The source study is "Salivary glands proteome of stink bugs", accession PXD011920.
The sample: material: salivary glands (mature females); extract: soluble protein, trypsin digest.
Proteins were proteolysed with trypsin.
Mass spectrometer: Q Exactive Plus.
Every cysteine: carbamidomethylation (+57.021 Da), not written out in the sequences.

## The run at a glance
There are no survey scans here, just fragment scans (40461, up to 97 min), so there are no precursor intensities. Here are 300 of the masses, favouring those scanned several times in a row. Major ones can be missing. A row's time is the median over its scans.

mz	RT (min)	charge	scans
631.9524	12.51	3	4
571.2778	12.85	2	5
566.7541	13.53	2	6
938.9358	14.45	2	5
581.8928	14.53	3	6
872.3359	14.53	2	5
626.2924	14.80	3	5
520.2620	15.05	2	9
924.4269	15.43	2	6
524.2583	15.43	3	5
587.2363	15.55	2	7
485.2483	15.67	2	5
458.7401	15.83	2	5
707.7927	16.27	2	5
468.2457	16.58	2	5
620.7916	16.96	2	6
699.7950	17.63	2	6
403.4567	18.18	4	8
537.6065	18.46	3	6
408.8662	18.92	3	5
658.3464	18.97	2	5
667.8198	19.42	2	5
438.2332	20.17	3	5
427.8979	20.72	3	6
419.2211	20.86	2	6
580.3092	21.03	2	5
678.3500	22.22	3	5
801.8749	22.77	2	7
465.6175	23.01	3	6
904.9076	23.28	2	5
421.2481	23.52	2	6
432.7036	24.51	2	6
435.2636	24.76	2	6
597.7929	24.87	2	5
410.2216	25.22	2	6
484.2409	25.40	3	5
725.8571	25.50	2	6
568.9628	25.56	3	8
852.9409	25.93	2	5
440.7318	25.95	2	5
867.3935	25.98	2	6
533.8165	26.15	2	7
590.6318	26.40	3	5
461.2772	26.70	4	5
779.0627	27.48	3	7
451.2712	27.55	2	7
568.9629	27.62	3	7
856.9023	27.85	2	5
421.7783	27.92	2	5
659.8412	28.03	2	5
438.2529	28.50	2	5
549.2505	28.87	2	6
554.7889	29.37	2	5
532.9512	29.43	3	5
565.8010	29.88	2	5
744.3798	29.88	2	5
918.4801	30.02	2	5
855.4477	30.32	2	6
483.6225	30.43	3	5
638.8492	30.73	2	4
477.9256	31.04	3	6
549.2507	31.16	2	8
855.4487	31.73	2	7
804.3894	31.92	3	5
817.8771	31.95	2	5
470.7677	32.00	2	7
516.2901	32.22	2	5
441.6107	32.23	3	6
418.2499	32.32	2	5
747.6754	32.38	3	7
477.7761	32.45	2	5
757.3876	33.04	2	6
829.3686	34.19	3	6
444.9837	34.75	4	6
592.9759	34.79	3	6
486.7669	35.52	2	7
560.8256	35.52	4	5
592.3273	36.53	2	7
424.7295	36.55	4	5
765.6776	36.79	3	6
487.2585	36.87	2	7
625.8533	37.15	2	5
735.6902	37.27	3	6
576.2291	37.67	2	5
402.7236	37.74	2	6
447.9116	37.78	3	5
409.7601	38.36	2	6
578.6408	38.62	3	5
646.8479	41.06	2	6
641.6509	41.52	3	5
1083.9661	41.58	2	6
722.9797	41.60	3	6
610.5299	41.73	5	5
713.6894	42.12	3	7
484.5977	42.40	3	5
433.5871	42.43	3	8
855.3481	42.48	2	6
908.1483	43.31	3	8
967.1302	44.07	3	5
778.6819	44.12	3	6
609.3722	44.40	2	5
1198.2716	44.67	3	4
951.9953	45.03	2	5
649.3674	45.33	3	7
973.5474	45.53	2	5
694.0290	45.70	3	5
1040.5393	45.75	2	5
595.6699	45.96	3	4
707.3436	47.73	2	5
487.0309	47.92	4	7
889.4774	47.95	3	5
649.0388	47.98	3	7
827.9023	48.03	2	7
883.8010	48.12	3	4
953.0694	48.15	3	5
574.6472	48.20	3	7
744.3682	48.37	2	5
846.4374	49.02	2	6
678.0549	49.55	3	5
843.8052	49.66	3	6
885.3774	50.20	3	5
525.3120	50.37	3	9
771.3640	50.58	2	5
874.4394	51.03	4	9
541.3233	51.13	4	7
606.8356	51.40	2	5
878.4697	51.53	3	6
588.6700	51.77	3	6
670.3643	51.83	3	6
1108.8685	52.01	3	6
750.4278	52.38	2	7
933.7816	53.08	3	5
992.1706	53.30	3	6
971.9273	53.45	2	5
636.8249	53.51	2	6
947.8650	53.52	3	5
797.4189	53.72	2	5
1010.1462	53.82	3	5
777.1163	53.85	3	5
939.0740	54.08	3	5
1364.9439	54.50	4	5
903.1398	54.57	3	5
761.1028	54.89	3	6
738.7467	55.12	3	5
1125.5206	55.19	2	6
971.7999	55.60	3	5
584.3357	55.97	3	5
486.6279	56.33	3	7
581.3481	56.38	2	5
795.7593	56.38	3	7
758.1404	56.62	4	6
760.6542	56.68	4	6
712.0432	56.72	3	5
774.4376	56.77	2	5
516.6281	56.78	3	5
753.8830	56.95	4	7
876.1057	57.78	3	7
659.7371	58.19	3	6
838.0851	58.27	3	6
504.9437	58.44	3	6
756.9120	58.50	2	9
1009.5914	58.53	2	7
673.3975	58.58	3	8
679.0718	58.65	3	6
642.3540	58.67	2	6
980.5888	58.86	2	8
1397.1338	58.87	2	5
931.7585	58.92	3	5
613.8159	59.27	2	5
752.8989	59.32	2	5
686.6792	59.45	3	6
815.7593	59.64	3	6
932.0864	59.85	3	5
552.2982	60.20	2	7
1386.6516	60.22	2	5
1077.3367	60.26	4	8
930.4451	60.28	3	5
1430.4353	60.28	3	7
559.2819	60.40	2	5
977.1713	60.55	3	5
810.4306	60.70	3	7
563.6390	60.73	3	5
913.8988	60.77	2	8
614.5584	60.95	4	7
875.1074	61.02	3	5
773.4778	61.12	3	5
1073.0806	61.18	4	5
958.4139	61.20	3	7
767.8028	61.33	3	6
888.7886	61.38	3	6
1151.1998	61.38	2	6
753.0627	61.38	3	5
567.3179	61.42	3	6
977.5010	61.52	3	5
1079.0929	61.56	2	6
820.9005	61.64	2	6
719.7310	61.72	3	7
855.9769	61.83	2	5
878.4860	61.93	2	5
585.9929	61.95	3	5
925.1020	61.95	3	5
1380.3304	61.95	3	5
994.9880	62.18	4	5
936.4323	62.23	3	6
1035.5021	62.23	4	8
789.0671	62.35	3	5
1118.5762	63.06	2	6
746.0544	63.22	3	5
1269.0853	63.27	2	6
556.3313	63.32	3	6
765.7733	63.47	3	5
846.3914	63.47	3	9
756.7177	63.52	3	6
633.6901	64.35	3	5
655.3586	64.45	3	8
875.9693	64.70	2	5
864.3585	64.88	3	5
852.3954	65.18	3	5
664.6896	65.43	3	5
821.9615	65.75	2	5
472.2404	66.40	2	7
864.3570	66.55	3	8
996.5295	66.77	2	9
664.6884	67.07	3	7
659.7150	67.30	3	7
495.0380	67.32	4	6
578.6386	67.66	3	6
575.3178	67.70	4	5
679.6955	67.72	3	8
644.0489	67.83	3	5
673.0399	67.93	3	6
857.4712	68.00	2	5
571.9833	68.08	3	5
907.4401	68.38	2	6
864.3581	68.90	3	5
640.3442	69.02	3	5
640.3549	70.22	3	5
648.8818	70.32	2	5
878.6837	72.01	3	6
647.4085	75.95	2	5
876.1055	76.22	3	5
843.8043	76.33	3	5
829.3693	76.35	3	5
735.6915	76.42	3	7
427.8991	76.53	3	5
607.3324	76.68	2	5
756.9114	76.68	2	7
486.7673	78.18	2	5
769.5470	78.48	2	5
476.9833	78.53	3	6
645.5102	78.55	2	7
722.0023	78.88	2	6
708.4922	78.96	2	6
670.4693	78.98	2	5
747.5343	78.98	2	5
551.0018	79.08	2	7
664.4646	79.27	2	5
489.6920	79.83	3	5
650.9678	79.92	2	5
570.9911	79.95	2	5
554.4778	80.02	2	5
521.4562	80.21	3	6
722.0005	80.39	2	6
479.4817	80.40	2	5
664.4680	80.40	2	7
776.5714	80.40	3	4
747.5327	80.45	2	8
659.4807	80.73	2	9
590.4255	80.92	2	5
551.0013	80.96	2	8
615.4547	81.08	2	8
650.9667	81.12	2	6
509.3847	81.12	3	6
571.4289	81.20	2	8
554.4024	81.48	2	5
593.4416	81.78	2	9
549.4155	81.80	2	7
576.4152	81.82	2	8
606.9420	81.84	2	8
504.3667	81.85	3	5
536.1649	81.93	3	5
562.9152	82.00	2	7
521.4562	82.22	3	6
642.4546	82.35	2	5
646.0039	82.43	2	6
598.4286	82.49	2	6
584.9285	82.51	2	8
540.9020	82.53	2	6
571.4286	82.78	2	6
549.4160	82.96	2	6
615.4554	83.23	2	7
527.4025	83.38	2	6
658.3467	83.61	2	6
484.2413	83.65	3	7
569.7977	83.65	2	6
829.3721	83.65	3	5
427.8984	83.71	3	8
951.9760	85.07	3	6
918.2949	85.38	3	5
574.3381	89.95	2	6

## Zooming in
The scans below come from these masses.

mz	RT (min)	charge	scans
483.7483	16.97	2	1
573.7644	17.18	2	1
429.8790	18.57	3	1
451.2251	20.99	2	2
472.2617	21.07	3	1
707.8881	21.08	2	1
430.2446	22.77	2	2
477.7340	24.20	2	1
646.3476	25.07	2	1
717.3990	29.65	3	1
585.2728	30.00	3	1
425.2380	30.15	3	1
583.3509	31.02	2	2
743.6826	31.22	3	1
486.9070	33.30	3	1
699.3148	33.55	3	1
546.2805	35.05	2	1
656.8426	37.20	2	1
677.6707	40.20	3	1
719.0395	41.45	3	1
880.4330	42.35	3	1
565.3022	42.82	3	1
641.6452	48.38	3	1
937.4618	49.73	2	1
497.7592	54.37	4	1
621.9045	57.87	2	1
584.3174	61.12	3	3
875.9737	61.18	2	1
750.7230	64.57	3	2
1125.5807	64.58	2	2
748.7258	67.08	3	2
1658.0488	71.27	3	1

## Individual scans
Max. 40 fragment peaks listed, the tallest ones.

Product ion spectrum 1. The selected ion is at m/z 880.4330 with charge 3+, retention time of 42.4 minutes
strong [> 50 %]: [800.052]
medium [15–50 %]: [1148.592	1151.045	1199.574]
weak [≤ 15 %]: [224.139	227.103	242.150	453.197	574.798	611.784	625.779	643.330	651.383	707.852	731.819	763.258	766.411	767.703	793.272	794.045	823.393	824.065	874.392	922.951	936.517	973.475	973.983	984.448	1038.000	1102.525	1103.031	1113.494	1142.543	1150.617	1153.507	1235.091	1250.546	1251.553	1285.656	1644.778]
Matches: {"GIAPPEETSITEEHPDGLDLSLYR": "99%"}
Annotated peaks: 651.383 y(5); 766.411 y(6) +D; 936.517 y(8) +GL; 1148.592 y(10) +PD; 574.798 y(10)^2; 1285.656 y(11) +H; 643.330 y(11)^2; 707.852 y(12)^2 +E; 1644.778 y(14) +TE; 922.951 y(16)^2 +SI; 973.475 y(17)^2 +T; 1038.000 y(18)^2 +E; 1102.525 y(19)^2 +E; 1151.045 y(20)^2 +P; 1199.574 y(21)^2 +P; 800.052 y(21)^3; 1235.091 y(22)^2 +A; 242.150 b(3) +GIA; 224.139 b(3)-H2O; 1142.543 b(22)-H2O^2; 227.103 int. PE; 453.197 int. PPEE; 973.983 y(17)^2 iso1; 1103.031 y(19)^2 iso1

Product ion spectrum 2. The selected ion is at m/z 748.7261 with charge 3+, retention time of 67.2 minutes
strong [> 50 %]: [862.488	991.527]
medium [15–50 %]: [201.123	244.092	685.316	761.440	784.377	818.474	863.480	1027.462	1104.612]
Matches: {"QVAQEEVQDIIETATEIVTK": "90%"}
Annotated peaks: 761.440 y(7); 862.488 y(8) +T; 991.527 y(9) +E; 1104.612 y(10) +I; 685.316 b(6); 784.377 b(7) +V; 1027.462 b(9) +QD; 201.123 int. VT; 244.092 int. QD

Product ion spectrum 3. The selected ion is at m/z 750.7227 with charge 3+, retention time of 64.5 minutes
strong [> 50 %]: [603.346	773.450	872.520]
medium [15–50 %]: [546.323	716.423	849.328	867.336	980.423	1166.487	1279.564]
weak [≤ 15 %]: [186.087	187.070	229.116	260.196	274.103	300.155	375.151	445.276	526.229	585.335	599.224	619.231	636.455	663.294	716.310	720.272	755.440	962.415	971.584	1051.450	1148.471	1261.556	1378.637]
Matches: {"SGETEDTFIADLVVGLGTGQIK": "99%"}
Annotated peaks: 260.196 y(2) +IK; 445.276 y(4) +GQ; 546.323 y(5) +T; 603.346 y(6) +G; 716.423 y(7) +L; 773.450 y(8) +G; 872.520 y(9) +V; 971.584 y(10) +V; 274.103 b(3) +SGE; 375.151 b(4) +T; 720.272 b(7) +EDT; 867.336 b(8) +F; 980.423 b(9) +I; 1051.450 b(10) +A; 1166.487 b(11) +D; 1279.564 b(12) +L; 1378.637 b(13) +V; 585.335 y(6)-H2O; 755.440 y(8)-H2O; 849.328 b(8)-H2O; 962.415 b(9)-H2O; 1148.471 b(11)-H2O; 1261.556 b(12)-H2O; 186.087 int. GQ; 187.070 int. GE; 229.116 int. DL; 300.155 int. IAD

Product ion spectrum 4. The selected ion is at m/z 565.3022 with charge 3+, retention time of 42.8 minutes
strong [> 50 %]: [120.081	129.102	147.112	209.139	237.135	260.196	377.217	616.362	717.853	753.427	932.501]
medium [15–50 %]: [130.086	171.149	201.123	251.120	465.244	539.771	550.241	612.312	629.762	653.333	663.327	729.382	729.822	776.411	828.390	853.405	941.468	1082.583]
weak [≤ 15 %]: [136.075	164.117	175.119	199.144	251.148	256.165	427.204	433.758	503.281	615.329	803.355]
Matches: {"HVDLFSEIHLNELK": "99%"}
Annotated peaks: 147.112 y(1) +K; 260.196 y(2) +L; 503.281 y(4) +NE; 616.362 y(5) +L; 753.427 y(6) +H; 377.217 y(6)^2; 433.758 y(7)^2 +I; 1082.583 y(9) +SE; 615.329 y(10)^2 +F; 729.382 y(12)^2 +DL; 237.135 b(2) +HV; 465.244 b(4) +DL; 612.312 b(5) +F; 828.390 b(7) +SE; 941.468 b(8) +I; 539.771 b(9)^2 +H; 653.333 b(11)^2 +LN; 717.853 b(12)^2 +E; 129.102 y(1)-H2O; 130.086 y(1)-NH3; 209.139 a(2); 251.148 int. IH; 120.081 imm(F)

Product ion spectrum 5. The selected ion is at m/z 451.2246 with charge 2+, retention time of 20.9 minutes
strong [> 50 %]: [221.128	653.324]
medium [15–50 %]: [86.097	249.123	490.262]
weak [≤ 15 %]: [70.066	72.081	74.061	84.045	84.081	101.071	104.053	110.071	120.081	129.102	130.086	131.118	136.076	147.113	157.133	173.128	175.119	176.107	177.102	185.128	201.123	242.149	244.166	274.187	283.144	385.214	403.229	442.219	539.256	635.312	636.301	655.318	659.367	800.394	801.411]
Matches: {"TFYSEVR": "99%"}
Annotated peaks: 175.119 y(1) +R; 274.187 y(2) +V; 403.229 y(3) +E; 490.262 y(4) +S; 653.324 y(5) +Y; 800.394 y(6) +F; 249.123 b(2) +TF; 635.312 y(5)-H2O; 636.301 y(5)-NH3; 74.061 a(1); 221.128 a(2); 442.219 precursor-H2O^2; 72.081 imm(V); 84.045 imm(E-H2O); 120.081 imm(F); 136.076 imm(Y)

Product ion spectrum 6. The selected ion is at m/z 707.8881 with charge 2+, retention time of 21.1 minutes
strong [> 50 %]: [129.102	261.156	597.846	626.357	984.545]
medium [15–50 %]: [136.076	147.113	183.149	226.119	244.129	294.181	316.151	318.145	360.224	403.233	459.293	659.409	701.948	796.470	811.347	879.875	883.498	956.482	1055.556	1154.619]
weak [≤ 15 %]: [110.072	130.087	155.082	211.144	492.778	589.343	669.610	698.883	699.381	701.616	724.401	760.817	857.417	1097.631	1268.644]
Matches: {"YGPITSHTVVVNK": "99%"}
Annotated peaks: 147.113 y(1) +K; 261.156 y(2) +N; 360.224 y(3) +V; 459.293 y(4) +V; 659.409 y(6) +TV; 796.470 y(7) +H; 883.498 y(8) +S; 984.545 y(9) +T; 492.778 y(9)^2; 1097.631 y(10) +I; 597.846 y(11)^2 +P; 626.357 y(12)^2 +G; 318.145 b(3) +YGP; 857.417 b(8); 956.482 b(9) +V; 1055.556 b(10) +V; 1154.619 b(11) +V; 129.102 y(1)-H2O; 130.087 y(1)-NH3; 244.129 y(2)-NH3; 698.883 precursor-H2O^2; 699.381 precursor-NH3^2; 155.082 int. GP; 183.149 int. PI-CO; 211.144 int. PI; 110.072 imm(H); 136.076 imm(Y)

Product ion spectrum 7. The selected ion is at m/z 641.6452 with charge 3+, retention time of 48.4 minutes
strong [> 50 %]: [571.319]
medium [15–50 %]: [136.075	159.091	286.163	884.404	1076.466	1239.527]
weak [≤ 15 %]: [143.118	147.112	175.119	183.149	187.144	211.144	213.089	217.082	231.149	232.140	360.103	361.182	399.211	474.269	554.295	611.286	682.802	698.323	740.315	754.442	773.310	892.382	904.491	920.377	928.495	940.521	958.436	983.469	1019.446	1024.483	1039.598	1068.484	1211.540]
Matches: {"DEDIYHFVGYIPIEGR": "99%"}
Annotated peaks: 175.119 y(1) +R; 232.140 y(2) +G; 361.182 y(3) +E; 474.269 y(4) +I; 571.319 y(5) +P; 286.163 y(5)^2; 904.491 y(8) +GYI; 360.103 b(3) +DED; 773.310 b(6) +IYH; 920.377 b(7) +F; 1019.446 b(8) +V; 1076.466 b(9) +G; 1239.527 b(10) +Y; 554.295 y(5)-NH3; 217.082 a(2); 892.382 a(7); 1211.540 a(10); 183.149 int. IP-CO; 211.144 int. IP; 136.075 imm(Y)

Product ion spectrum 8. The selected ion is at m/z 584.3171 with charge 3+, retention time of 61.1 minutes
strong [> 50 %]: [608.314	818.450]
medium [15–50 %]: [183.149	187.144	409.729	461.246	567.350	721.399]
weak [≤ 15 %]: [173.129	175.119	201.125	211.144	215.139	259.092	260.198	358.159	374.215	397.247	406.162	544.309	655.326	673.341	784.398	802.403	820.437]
Matches: {"TLTVEEFLPIFSQAR": "99%"}
Annotated peaks: 175.119 y(1) +R; 374.215 y(3) +QA; 461.246 y(4) +S; 608.314 y(5) +F; 721.399 y(6) +I; 818.450 y(7) +P; 409.729 y(7)^2; 215.139 b(2) +TL; 673.341 b(6); 397.247 b(4)-H2O; 655.326 b(6)-H2O; 802.403 b(7)-H2O; 187.144 a(2); 173.129 int. TV-CO; 183.149 int. LP-CO; 201.125 int. TV; 211.144 int. LP; 259.092 int. EE; 358.159 int. VEE; 406.162 int. EEF

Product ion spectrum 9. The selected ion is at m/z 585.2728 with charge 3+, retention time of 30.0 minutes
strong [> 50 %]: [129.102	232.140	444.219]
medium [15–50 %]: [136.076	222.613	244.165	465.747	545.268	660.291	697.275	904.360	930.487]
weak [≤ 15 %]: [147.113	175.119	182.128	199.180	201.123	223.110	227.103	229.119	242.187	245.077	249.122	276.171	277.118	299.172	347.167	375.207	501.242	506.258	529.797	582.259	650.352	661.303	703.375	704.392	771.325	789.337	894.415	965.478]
Matches: {"FKLGQEFDEDTPDGR": "99%"}
Annotated peaks: 175.119 y(1) +R; 232.140 y(2) +G; 347.167 y(3) +D; 444.219 y(4) +P; 222.613 y(4)^2; 545.268 y(5) +T; 660.291 y(6) +D; 789.337 y(7) +E; 904.360 y(8) +D; 276.171 b(2) +FK; 703.375 b(6); 965.478 b(8) +FD; 771.325 y(7)-H2O; 242.187 int. KL; 245.077 int. DE; 249.122 int. EF-CO; 277.118 int. EF; 299.172 int. LGQ

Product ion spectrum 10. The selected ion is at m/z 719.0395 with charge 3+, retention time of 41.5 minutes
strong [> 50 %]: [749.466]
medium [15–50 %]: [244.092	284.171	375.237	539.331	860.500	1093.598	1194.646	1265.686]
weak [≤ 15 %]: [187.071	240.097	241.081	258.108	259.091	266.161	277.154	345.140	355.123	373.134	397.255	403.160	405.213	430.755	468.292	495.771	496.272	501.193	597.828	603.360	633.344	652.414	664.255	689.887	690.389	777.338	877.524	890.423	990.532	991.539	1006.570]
Matches: {"GGEEQYLIATSEQPLAALHK": "99%"}
Annotated peaks: 284.171 y(2) +HK; 397.255 y(3) +L; 468.292 y(4) +A; 539.331 y(5) +A; 652.414 y(6) +L; 749.466 y(7) +P; 375.237 y(7)^2; 877.524 y(8) +Q; 1006.570 y(9) +E; 1093.598 y(10) +S; 1194.646 y(11) +T; 597.828 y(11)^2; 1265.686 y(12) +A; 633.344 y(12)^2; 689.887 y(13)^2 +I; 244.092 b(3) +GGE; 373.134 b(4) +E; 501.193 b(5) +Q; 664.255 b(6) +Y; 777.338 b(7) +L; 890.423 b(8) +I; 266.161 y(2)-H2O; 860.500 y(8)-NH3; 430.755 y(8)-NH3^2; 355.123 b(4)-H2O; 345.140 a(4); 187.071 int. GE; 240.097 int. EQ-H2O; 241.081 int. EE-H2O; 258.108 int. EQ; 259.091 int. EE; 277.154 int. YL; 405.213 int. QYL; 603.360 int. PLAALH; 690.389 y(13)^2 iso1

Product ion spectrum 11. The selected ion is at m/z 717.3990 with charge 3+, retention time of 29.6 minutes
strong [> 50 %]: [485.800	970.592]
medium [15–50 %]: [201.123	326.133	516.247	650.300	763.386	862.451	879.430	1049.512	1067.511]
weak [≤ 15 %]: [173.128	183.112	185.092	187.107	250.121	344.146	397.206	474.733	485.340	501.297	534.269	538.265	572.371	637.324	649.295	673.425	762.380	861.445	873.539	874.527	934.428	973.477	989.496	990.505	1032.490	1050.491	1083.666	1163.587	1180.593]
Matches: {"SIEHAVQNSTLPSITSPIKK": "99%"}
Annotated peaks: 485.340 y(4); 572.371 y(5) +S; 673.425 y(6) +T; 873.539 y(8) +SI; 970.592 y(9) +P; 485.800 y(9)^2; 1083.666 y(10) +L; 201.123 b(2) +SI; 538.265 b(5) +EHA; 637.324 b(6) +V; 879.430 b(8) +QN; 1067.511 b(10) +ST; 1180.593 b(11) +L; 183.112 b(2)-H2O; 474.733 b(9)-H2O^2; 1049.512 b(10)-H2O; 1050.491 b(10)-NH3; 173.128 a(2); 185.092 int. PS

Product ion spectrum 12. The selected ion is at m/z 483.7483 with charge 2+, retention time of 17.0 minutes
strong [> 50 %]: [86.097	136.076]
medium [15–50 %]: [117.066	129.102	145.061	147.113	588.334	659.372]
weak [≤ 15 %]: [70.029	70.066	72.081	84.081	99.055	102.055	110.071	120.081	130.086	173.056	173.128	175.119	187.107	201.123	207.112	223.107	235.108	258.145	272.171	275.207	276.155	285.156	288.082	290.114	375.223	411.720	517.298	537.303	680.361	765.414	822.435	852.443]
Matches: {"GSYANVVEK": "95%"}
Annotated peaks: 147.113 y(1) +K; 276.155 y(2) +E; 375.223 y(3) +V; 588.334 y(5) +NV; 659.372 y(6) +A; 822.435 y(7) +Y; 411.720 y(7)^2; 145.061 b(2) +GS; 129.102 y(1)-H2O; 130.086 y(1)-NH3; 258.145 y(2)-H2O; 290.114 b(3)-H2O; 117.066 a(2); 207.112 int. YA-CO; 235.108 int. YA; 285.156 int. ANV; 72.081 imm(V); 84.081 imm(K-NH3); 102.055 imm(E); 136.076 imm(Y)

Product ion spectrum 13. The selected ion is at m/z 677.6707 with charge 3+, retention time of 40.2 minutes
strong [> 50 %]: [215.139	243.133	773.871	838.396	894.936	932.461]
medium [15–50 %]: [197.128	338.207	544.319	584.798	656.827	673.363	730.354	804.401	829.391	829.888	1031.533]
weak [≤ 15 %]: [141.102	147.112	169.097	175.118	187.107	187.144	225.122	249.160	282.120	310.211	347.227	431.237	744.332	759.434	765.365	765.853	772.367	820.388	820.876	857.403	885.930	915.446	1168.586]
Matches: {"ELIESFGSHVQMELQQR": "99%"}
Annotated peaks: 175.118 y(1) +R; 431.237 y(3) +QQ; 544.319 y(4) +L; 673.363 y(5) +E; 804.401 y(6) +M; 932.461 y(7) +Q; 1031.533 y(8) +V; 1168.586 y(9) +H; 584.798 y(9)^2; 656.827 y(11)^2 +GS; 730.354 y(12)^2 +F; 773.871 y(13)^2 +S; 838.396 y(14)^2 +E; 894.936 y(15)^2 +I; 243.133 b(2) +EL; 744.332 b(13)^2; 915.446 y(7)-NH3; 765.365 y(13)-NH3^2; 829.391 y(14)-H2O^2; 829.888 y(14)-NH3^2; 885.930 y(15)-H2O^2; 225.122 b(2)-H2O; 338.207 b(3)-H2O; 215.139 a(2); 282.120 int. GSH

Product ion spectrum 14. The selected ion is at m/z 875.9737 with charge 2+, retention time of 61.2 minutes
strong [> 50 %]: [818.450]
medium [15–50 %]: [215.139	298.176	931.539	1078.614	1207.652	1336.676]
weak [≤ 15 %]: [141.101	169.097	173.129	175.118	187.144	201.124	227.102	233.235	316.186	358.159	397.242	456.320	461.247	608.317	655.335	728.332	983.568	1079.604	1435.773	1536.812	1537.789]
Same neutral mass as scan 8, at another charge and at about the same time. The peaks in common include that scan's b(2), y(1), y(4), y(5) and y(7).
Matches: {"TLTVEEFLPIFSQAR": "99%"}
Annotated peaks: 175.118 y(1) +R; 461.247 y(4) +SQA; 608.317 y(5) +F; 818.450 y(7) +PI; 931.539 y(8) +L; 1078.614 y(9) +F; 1207.652 y(10) +E; 1336.676 y(11) +E; 1435.773 y(12) +V; 1536.812 y(13) +T; 215.139 b(2) +TL; 316.186 b(3) +T; 298.176 b(3)-H2O; 397.242 b(4)-H2O; 655.335 b(6)-H2O; 187.144 a(2); 173.129 int. TV-CO; 201.124 int. TV; 358.159 int. VEE

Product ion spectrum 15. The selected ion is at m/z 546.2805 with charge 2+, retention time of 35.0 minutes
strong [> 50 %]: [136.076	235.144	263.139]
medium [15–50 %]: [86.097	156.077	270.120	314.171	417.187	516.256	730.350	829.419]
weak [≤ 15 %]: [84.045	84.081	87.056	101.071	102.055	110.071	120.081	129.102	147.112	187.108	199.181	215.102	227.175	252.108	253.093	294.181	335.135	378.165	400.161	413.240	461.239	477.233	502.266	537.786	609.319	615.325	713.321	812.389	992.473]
Matches: {"VYVDVVFNH": "99%"}
Annotated peaks: 156.077 y(1) +H; 270.120 y(2) +N; 417.187 y(3) +F; 516.256 y(4) +V; 615.325 y(5) +V; 730.350 y(6) +D; 829.419 y(7) +V; 992.473 y(8) +Y; 263.139 b(2) +VY; 477.233 b(4) +VD; 252.108 y(2)-H2O; 253.093 y(2)-NH3; 400.161 y(3)-NH3; 713.321 y(6)-NH3; 812.389 y(7)-NH3; 235.144 a(2); 187.108 int. VD-CO; 215.102 int. VD; 314.171 int. VDV; 378.165 int. YVD; 413.240 int. VDVV; 461.239 int. DVVF; 87.056 imm(N); 110.071 imm(H); 120.081 imm(F); 136.076 imm(Y)

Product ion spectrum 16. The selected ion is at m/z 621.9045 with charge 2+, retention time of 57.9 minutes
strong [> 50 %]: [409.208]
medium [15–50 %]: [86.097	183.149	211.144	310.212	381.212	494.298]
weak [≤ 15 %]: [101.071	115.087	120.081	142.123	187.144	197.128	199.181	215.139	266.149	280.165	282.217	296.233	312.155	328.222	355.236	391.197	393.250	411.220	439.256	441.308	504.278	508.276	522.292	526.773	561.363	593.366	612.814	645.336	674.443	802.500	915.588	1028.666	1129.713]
Matches: {"ITILQLSTLLK": "99%"}
Annotated peaks: 561.363 y(5); 674.443 y(6) +L; 802.500 y(7) +Q; 915.588 y(8) +L; 1028.666 y(9) +I; 1129.713 y(10) +T; 215.139 b(2) +IT; 328.222 b(3) +I; 441.308 b(4) +L; 197.128 b(2)-H2O; 310.212 b(3)-H2O; 187.144 a(2); 355.236 int. ILQ; 86.097 imm(L/I); 101.071 imm(Q)

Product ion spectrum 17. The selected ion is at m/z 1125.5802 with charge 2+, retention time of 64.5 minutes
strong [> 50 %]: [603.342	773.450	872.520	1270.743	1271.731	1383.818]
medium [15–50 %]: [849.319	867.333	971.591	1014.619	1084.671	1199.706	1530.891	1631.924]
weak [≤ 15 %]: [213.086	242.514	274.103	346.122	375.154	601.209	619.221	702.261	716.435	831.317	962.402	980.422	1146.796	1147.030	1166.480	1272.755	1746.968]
Same neutral mass as scan 3, at another charge and at about the same time. Shared peaks include that scan's b(8), b(9), b(11), y(6), y(7), y(8), y(9) and y(10).
Matches: {"SGETEDTFIADLVVGLGTGQIK": "99%"}
Annotated peaks: 603.342 y(6); 716.435 y(7) +L; 773.450 y(8) +G; 872.520 y(9) +V; 971.591 y(10) +V; 1084.671 y(11) +L; 1199.706 y(12) +D; 1270.743 y(13) +A; 1383.818 y(14) +I; 1530.891 y(15) +F; 1631.924 y(16) +T; 1746.968 y(17) +D; 274.103 b(3) +SGE; 375.154 b(4) +T; 619.221 b(6) +ED; 867.333 b(8) +TF; 980.422 b(9) +I; 1166.480 b(11) +AD; 601.209 b(6)-H2O; 702.261 b(7)-H2O; 849.319 b(8)-H2O; 962.402 b(9)-H2O; 346.122 int. TED

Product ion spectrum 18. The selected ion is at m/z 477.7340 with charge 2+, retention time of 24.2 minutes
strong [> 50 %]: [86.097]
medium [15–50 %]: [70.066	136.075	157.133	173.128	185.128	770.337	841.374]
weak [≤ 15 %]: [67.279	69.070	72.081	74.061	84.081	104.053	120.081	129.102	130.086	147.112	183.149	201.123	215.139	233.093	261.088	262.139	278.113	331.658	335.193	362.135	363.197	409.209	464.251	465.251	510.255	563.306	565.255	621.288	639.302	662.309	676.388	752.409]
Matches: {"IAMETFDK": "99%"}
Annotated peaks: 147.112 y(1) +K; 262.139 y(2) +D; 409.209 y(3) +F; 510.255 y(4) +T; 639.302 y(5) +E; 770.337 y(6) +M; 841.374 y(7) +A; 185.128 b(2) +IA; 129.102 y(1)-H2O; 130.086 y(1)-NH3; 621.288 y(5)-H2O; 157.133 a(2); 233.093 int. ME-CO; 261.088 int. ME; 362.135 int. MET; 74.061 imm(T); 84.081 imm(K-NH3); 86.097 imm(L/I); 104.053 imm(M); 120.081 imm(F)

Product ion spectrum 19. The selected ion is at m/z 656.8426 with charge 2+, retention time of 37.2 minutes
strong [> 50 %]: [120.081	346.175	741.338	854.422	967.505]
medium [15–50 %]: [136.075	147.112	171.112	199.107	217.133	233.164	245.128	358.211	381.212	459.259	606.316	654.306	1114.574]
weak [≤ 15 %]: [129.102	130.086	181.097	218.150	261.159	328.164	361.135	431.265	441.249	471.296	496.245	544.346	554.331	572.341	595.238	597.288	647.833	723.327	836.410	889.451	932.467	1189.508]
Matches: {"TPFLLSGTDYAK": "99%"}
Annotated peaks: 147.112 y(1) +K; 218.150 y(2) +A; 381.212 y(3) +Y; 597.288 y(5) +TD; 654.306 y(6) +G; 741.338 y(7) +S; 854.422 y(8) +L; 967.505 y(9) +L; 1114.574 y(10) +F; 606.316 y(11)^2 +P; 199.107 b(2) +TP; 346.175 b(3) +F; 459.259 b(4) +L; 572.341 b(5) +L; 932.467 b(9); 129.102 y(1)-H2O; 130.086 y(1)-NH3; 723.327 y(7)-H2O; 836.410 y(8)-H2O; 181.097 b(2)-H2O; 328.164 b(3)-H2O; 441.249 b(4)-H2O; 554.331 b(5)-H2O; 171.112 a(2); 431.265 a(4); 544.346 a(5); 647.833 precursor-H2O^2; 217.133 int. PF-CO; 233.164 int. FL-CO; 245.128 int. PF; 261.159 int. FL; 358.211 int. PFL; 361.135 int. SGTD; 471.296 int. PFLL; 120.081 imm(F); 136.075 imm(Y)

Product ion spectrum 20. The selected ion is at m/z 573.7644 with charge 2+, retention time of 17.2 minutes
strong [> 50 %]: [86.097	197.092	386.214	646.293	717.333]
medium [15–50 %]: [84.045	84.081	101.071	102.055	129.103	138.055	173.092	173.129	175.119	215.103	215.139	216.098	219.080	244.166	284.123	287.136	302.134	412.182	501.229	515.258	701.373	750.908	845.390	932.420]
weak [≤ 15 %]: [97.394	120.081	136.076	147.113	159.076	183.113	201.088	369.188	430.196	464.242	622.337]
Matches: {"[+42.0106]-TASQAMEPNR": "99%"}
Annotated peaks: 175.119 y(1) +R; 386.214 y(3) +PN; 515.258 y(4) +E; 646.293 y(5) +M; 717.333 y(6) +A; 845.390 y(7) +Q; 932.420 y(8) +S; 215.103 b(2) +[+42.0106]-TA; 302.134 b(3) +S; 430.196 b(4) +Q; 501.229 b(5) +A; 369.188 y(3)-NH3; 197.092 b(2)-H2O; 284.123 b(3)-H2O; 412.182 b(4)-H2O; 159.076 int. AS; 216.098 int. SQ; 287.136 int. ASQ; 84.045 imm(E-H2O); 101.071 imm(Q); 102.055 imm(E)

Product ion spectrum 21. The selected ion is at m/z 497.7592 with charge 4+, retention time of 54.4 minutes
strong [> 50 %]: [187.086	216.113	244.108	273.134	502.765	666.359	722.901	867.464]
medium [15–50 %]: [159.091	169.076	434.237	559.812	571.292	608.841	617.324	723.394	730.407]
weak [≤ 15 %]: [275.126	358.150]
Matches: {"GWNWIDVIHHLSQTGPK": "99%"}
Annotated peaks: 617.324 y(6); 730.407 y(7) +L; 867.464 y(8) +H; 434.237 y(8)^2; 502.765 y(9)^2 +H; 608.841 y(11)^2 +VI; 666.359 y(12)^2 +D; 722.901 y(13)^2 +I; 244.108 b(2) +GW; 358.150 b(3) +N; 216.113 a(2); 275.126 int. HH; 159.091 imm(W)

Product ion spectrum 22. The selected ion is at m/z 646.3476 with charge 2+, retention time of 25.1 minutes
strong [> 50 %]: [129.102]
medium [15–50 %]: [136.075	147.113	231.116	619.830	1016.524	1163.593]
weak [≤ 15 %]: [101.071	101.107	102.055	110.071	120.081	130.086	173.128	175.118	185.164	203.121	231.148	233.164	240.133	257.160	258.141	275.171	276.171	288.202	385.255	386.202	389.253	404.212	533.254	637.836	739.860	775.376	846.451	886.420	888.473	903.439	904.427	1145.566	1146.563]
Matches: {"KFLQELEEQK": "99%"}
Annotated peaks: 147.113 y(1) +K; 275.171 y(2) +Q; 404.212 y(3) +E; 533.254 y(4) +E; 775.376 y(6) +EL; 903.439 y(7) +Q; 1016.524 y(8) +L; 1163.593 y(9) +F; 276.171 b(2) +KF; 389.253 b(3) +L; 888.473 b(7); 1145.566 b(9) +EQ; 129.102 y(1)-H2O; 130.086 y(1)-NH3; 257.160 y(2)-H2O; 258.141 y(2)-NH3; 386.202 y(3)-H2O; 886.420 y(7)-NH3; 1146.563 y(9)-NH3; 101.107 a(1); 637.836 precursor-NH3^2; 101.071 imm(Q); 102.055 imm(E); 120.081 imm(F)

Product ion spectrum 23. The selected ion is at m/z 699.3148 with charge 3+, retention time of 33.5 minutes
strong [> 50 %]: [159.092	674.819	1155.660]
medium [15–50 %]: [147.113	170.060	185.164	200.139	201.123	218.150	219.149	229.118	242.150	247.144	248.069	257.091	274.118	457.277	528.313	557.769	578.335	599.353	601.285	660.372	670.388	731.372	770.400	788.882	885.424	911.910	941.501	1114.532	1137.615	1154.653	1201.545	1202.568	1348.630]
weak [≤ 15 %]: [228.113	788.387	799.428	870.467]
Matches: {"WSSCNIFSTQDHAAAAMAK": "99%"}
Annotated peaks: 147.113 y(1) +K; 218.150 y(2) +A; 770.400 y(8); 885.424 y(9) +D; 1114.532 y(11) +TQ; 557.769 y(11)^2; 601.285 y(12)^2 +S; 1348.630 y(13) +F; 674.819 y(13)^2; 788.387 y(15)^2 +NI; 911.910 y(17)^2 +SC; 274.118 b(2) +WS; 200.139 y(2)-H2O; 201.123 y(2)-NH3; 248.069 int. SC; 159.092 imm(W); 788.882 y(15)^2 iso1

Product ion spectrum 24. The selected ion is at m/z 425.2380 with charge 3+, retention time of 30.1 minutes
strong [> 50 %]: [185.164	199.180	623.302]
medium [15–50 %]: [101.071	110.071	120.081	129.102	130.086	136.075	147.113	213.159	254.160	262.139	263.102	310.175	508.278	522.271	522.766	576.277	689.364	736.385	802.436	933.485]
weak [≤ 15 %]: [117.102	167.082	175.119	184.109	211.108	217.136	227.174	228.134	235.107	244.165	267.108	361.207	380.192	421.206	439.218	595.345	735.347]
Matches: {"LVQMILHEYK": "99%"}
Annotated peaks: 147.113 y(1) +K; 310.175 y(2) +Y; 439.218 y(3) +E; 576.277 y(4) +H; 689.364 y(5) +L; 802.436 y(6) +I; 933.485 y(7) +M; 213.159 b(2) +LV; 129.102 y(1)-H2O; 130.086 y(1)-NH3; 421.206 y(3)-H2O; 211.108 y(3)-H2O^2; 522.271 y(8)-H2O^2; 522.766 y(8)-NH3^2; 185.164 a(2); 199.180 int. IL-CO; 227.174 int. IL; 228.134 int. VQ; 267.108 int. HE; 380.192 int. LHE; 101.071 imm(Q); 110.071 imm(H); 136.075 imm(Y)

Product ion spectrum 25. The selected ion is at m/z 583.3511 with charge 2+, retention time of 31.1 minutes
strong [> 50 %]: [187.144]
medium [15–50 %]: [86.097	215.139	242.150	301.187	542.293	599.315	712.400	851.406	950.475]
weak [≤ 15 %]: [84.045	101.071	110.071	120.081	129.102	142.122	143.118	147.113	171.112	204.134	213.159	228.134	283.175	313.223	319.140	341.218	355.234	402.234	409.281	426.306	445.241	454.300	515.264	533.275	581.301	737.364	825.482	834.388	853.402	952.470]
Matches: {"IGAVLLGPPGSGK": "99%"}
Annotated peaks: 147.113 y(1) +K; 204.134 y(2) +G; 445.241 y(5) +PGS; 542.293 y(6) +P; 599.315 y(7) +G; 712.400 y(8) +L; 825.482 y(9) +L; 171.112 b(2) +IG; 242.150 b(3) +A; 341.218 b(4) +V; 454.300 b(5) +L; 129.102 y(1)-H2O; 581.301 y(7)-H2O; 143.118 a(2); 313.223 a(4); 426.306 a(5); 228.134 int. GAV; 86.097 imm(L/I)

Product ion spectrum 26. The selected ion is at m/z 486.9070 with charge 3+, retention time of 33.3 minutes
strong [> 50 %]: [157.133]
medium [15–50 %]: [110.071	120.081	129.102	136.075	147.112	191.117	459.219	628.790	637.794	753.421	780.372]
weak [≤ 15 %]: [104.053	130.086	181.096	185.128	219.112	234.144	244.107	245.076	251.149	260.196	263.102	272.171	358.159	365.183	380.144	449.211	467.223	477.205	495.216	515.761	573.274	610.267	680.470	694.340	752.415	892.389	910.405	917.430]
Matches: {"AIEDIHGLMNMSK": "99%"}
Annotated peaks: 147.112 y(1) +K; 234.144 y(2) +S; 365.183 y(3) +M; 610.267 y(5) +MN; 780.372 y(7) +GL; 917.430 y(8) +H; 459.219 y(8)^2; 515.761 y(9)^2 +I; 573.274 y(10)^2 +D; 637.794 y(11)^2 +E; 694.340 y(12)^2 +I; 185.128 b(2) +AI; 129.102 y(1)-H2O; 130.086 y(1)-NH3; 628.790 y(11)-H2O^2; 157.133 a(2); 245.076 int. ED; 251.149 int. IH; 358.159 int. IED; 495.216 int. EDIH; 104.053 imm(M); 110.071 imm(H)

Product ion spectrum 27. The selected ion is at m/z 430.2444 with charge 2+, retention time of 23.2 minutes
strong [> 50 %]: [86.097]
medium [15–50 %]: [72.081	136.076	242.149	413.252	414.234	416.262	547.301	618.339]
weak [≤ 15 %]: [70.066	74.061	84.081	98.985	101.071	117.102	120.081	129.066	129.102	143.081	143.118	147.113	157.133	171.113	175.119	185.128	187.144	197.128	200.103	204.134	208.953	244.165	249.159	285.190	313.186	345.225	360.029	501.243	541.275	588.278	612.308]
Matches: {"AGLAMAAVR": "99%"}
Annotated peaks: 175.119 y(1) +R; 345.225 y(3) +AV; 416.262 y(4) +A; 547.301 y(5) +M; 618.339 y(6) +A; 129.066 b(2) +AG; 242.149 b(3) +L; 313.186 b(4) +A; 101.071 a(2); 285.190 a(4); 143.081 int. AA; 143.118 int. GL-CO; 157.133 int. LA-CO; 171.113 int. GL; 185.128 int. LA; 72.081 imm(V); 86.097 imm(L/I)

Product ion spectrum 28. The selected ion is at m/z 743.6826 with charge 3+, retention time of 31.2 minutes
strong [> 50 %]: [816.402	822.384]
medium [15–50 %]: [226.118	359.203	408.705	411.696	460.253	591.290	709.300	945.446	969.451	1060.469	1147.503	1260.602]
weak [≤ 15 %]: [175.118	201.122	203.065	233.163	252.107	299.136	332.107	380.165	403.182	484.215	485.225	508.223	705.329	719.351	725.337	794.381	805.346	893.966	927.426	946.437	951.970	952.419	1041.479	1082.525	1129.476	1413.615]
Matches: {"NHQQSNLFLSDEPQMTPSR": "99%"}
Annotated peaks: 175.118 y(1) +R; 359.203 y(3) +PS; 460.253 y(4) +T; 591.290 y(5) +M; 719.351 y(6) +Q; 816.402 y(7) +P; 408.705 y(7)^2; 945.446 y(8) +E; 1060.469 y(9) +D; 1147.503 y(10) +S; 1260.602 y(11) +L; 252.107 b(2) +NH; 380.165 b(3) +Q; 508.223 b(4) +Q; 709.300 b(6) +SN; 822.384 b(7) +L; 411.696 b(7)^2; 969.451 b(8) +F; 485.225 b(8)^2; 1082.525 b(9) +L; 1413.615 b(12) +SDE; 927.426 y(8)-H2O; 1129.476 y(10)-H2O; 805.346 b(7)-NH3; 403.182 b(7)-NH3^2; 952.419 b(8)-NH3; 201.122 int. LS; 203.065 int. SD; 226.118 int. PQ; 332.107 int. SDE

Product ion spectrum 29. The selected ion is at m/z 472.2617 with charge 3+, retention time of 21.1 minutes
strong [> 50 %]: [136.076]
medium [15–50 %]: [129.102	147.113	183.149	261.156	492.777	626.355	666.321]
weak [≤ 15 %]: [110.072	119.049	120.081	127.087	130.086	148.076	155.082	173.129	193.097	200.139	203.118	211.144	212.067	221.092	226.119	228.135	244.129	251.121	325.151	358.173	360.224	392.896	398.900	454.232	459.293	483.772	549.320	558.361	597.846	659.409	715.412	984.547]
Same neutral mass as scan 6, in a different charge state and at about the same time. The peaks in common include scan 6's y(2), y(3), y(4), y(6), y(9), y(9)^2, y(11)^2 and y(12)^2.
Matches: {"YGPITSHTVVVNK": "99%"}
Annotated peaks: 147.113 y(1) +K; 261.156 y(2) +N; 360.224 y(3) +V; 459.293 y(4) +V; 558.361 y(5) +V; 659.409 y(6) +T; 984.547 y(9) +TSH; 492.777 y(9)^2; 549.320 y(10)^2 +I; 597.846 y(11)^2 +P; 398.900 y(11)^3; 626.355 y(12)^2 +G; 221.092 b(2) +YG; 129.102 y(1)-H2O; 130.086 y(1)-NH3; 244.129 y(2)-NH3; 483.772 y(9)-H2O^2; 193.097 a(2); 127.087 int. GP-CO; 155.082 int. GP; 183.149 int. PI-CO; 211.144 int. PI; 110.072 imm(H); 136.076 imm(Y)

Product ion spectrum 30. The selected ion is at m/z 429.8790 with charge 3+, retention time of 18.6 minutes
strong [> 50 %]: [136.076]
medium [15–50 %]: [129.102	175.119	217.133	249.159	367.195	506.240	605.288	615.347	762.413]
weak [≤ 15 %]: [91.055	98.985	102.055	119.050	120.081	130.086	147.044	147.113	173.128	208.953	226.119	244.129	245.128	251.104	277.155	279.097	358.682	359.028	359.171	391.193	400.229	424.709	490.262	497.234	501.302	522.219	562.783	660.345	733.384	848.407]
Matches: {"YIYDKDVTDR": "99%"}
Annotated peaks: 175.119 y(1) +R; 391.193 y(3) +TD; 490.262 y(4) +V; 605.288 y(5) +D; 733.384 y(6) +K; 367.195 y(6)^2; 848.407 y(7) +D; 424.709 y(7)^2; 506.240 y(8)^2 +Y; 562.783 y(9)^2 +I; 277.155 b(2) +YI; 358.682 y(6)-NH3^2; 497.234 y(8)-H2O^2; 249.159 a(2); 244.129 int. DK; 251.104 int. YD-CO; 279.097 int. YD; 522.219 int. YDKD; 136.076 imm(Y)

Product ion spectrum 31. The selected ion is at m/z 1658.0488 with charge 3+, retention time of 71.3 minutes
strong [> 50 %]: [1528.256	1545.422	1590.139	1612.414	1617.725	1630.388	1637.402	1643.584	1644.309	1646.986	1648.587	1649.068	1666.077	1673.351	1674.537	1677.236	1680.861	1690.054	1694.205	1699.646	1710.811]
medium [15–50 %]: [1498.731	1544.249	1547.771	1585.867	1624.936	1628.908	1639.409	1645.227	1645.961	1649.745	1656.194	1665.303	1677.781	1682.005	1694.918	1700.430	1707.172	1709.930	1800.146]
Matches: unassigned

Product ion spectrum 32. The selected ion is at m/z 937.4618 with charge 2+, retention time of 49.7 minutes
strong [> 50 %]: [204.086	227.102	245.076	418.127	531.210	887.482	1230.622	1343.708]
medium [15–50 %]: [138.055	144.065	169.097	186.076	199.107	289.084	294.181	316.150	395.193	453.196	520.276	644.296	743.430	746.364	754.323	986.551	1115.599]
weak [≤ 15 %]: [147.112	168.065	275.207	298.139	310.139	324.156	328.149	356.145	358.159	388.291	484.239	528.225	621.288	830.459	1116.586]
Matches: {"[+42.0106]-MDEILDEVGSPEELKK": "99%"}
Annotated peaks: 147.112 y(1) +K; 275.207 y(2) +K; 388.291 y(3) +L; 743.430 y(6) +PEE; 830.459 y(7) +S; 887.482 y(8) +G; 986.551 y(9) +V; 1115.599 y(10) +E; 1230.622 y(11) +D; 1343.708 y(12) +L; 289.084 b(2) +[+42.0106]-MD; 418.127 b(3) +E; 531.210 b(4) +I; 644.296 b(5) +L; 199.107 int. PE-CO; 227.102 int. PE; 245.076 int. DE; 356.145 int. PEE; 358.159 int. DEI

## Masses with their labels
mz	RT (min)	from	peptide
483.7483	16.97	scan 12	GSYANVVEK
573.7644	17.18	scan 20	[+42.0106]-TASQAMEPNR
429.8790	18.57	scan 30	YIYDKDVTDR
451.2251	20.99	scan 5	TFYSEVR
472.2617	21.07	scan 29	YGPITSHTVVVNK
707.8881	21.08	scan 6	YGPITSHTVVVNK
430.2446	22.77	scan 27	AGLAMAAVR
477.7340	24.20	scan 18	IAMETFDK
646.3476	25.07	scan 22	KFLQELEEQK
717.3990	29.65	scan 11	SIEHAVQNSTLPSITSPIKK
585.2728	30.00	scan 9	FKLGQEFDEDTPDGR
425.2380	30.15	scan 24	LVQMILHEYK
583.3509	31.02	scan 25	IGAVLLGPPGSGK
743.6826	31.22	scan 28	NHQQSNLFLSDEPQMTPSR
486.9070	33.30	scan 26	AIEDIHGLMNMSK
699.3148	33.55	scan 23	WSSCNIFSTQDHAAAAMAK
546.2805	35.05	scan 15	VYVDVVFNH
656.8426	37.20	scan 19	TPFLLSGTDYAK
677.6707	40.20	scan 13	ELIESFGSHVQMELQQR
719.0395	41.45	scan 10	GGEEQYLIATSEQPLAALHK
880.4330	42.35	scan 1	GIAPPEETSITEEHPDGLDLSLYR
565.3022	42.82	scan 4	HVDLFSEIHLNELK
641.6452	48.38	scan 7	DEDIYHFVGYIPIEGR
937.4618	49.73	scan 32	[+42.0106]-MDEILDEVGSPEELKK
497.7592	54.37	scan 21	GWNWIDVIHHLSQTGPK
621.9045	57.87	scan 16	ITILQLSTLLK
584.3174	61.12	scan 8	TLTVEEFLPIFSQAR
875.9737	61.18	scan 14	TLTVEEFLPIFSQAR
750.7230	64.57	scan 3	SGETEDTFIADLVVGLGTGQIK
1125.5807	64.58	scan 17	SGETEDTFIADLVVGLGTGQIK
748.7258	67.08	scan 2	QVAQEEVQDIIETATEIVTK
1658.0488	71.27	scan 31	not assigned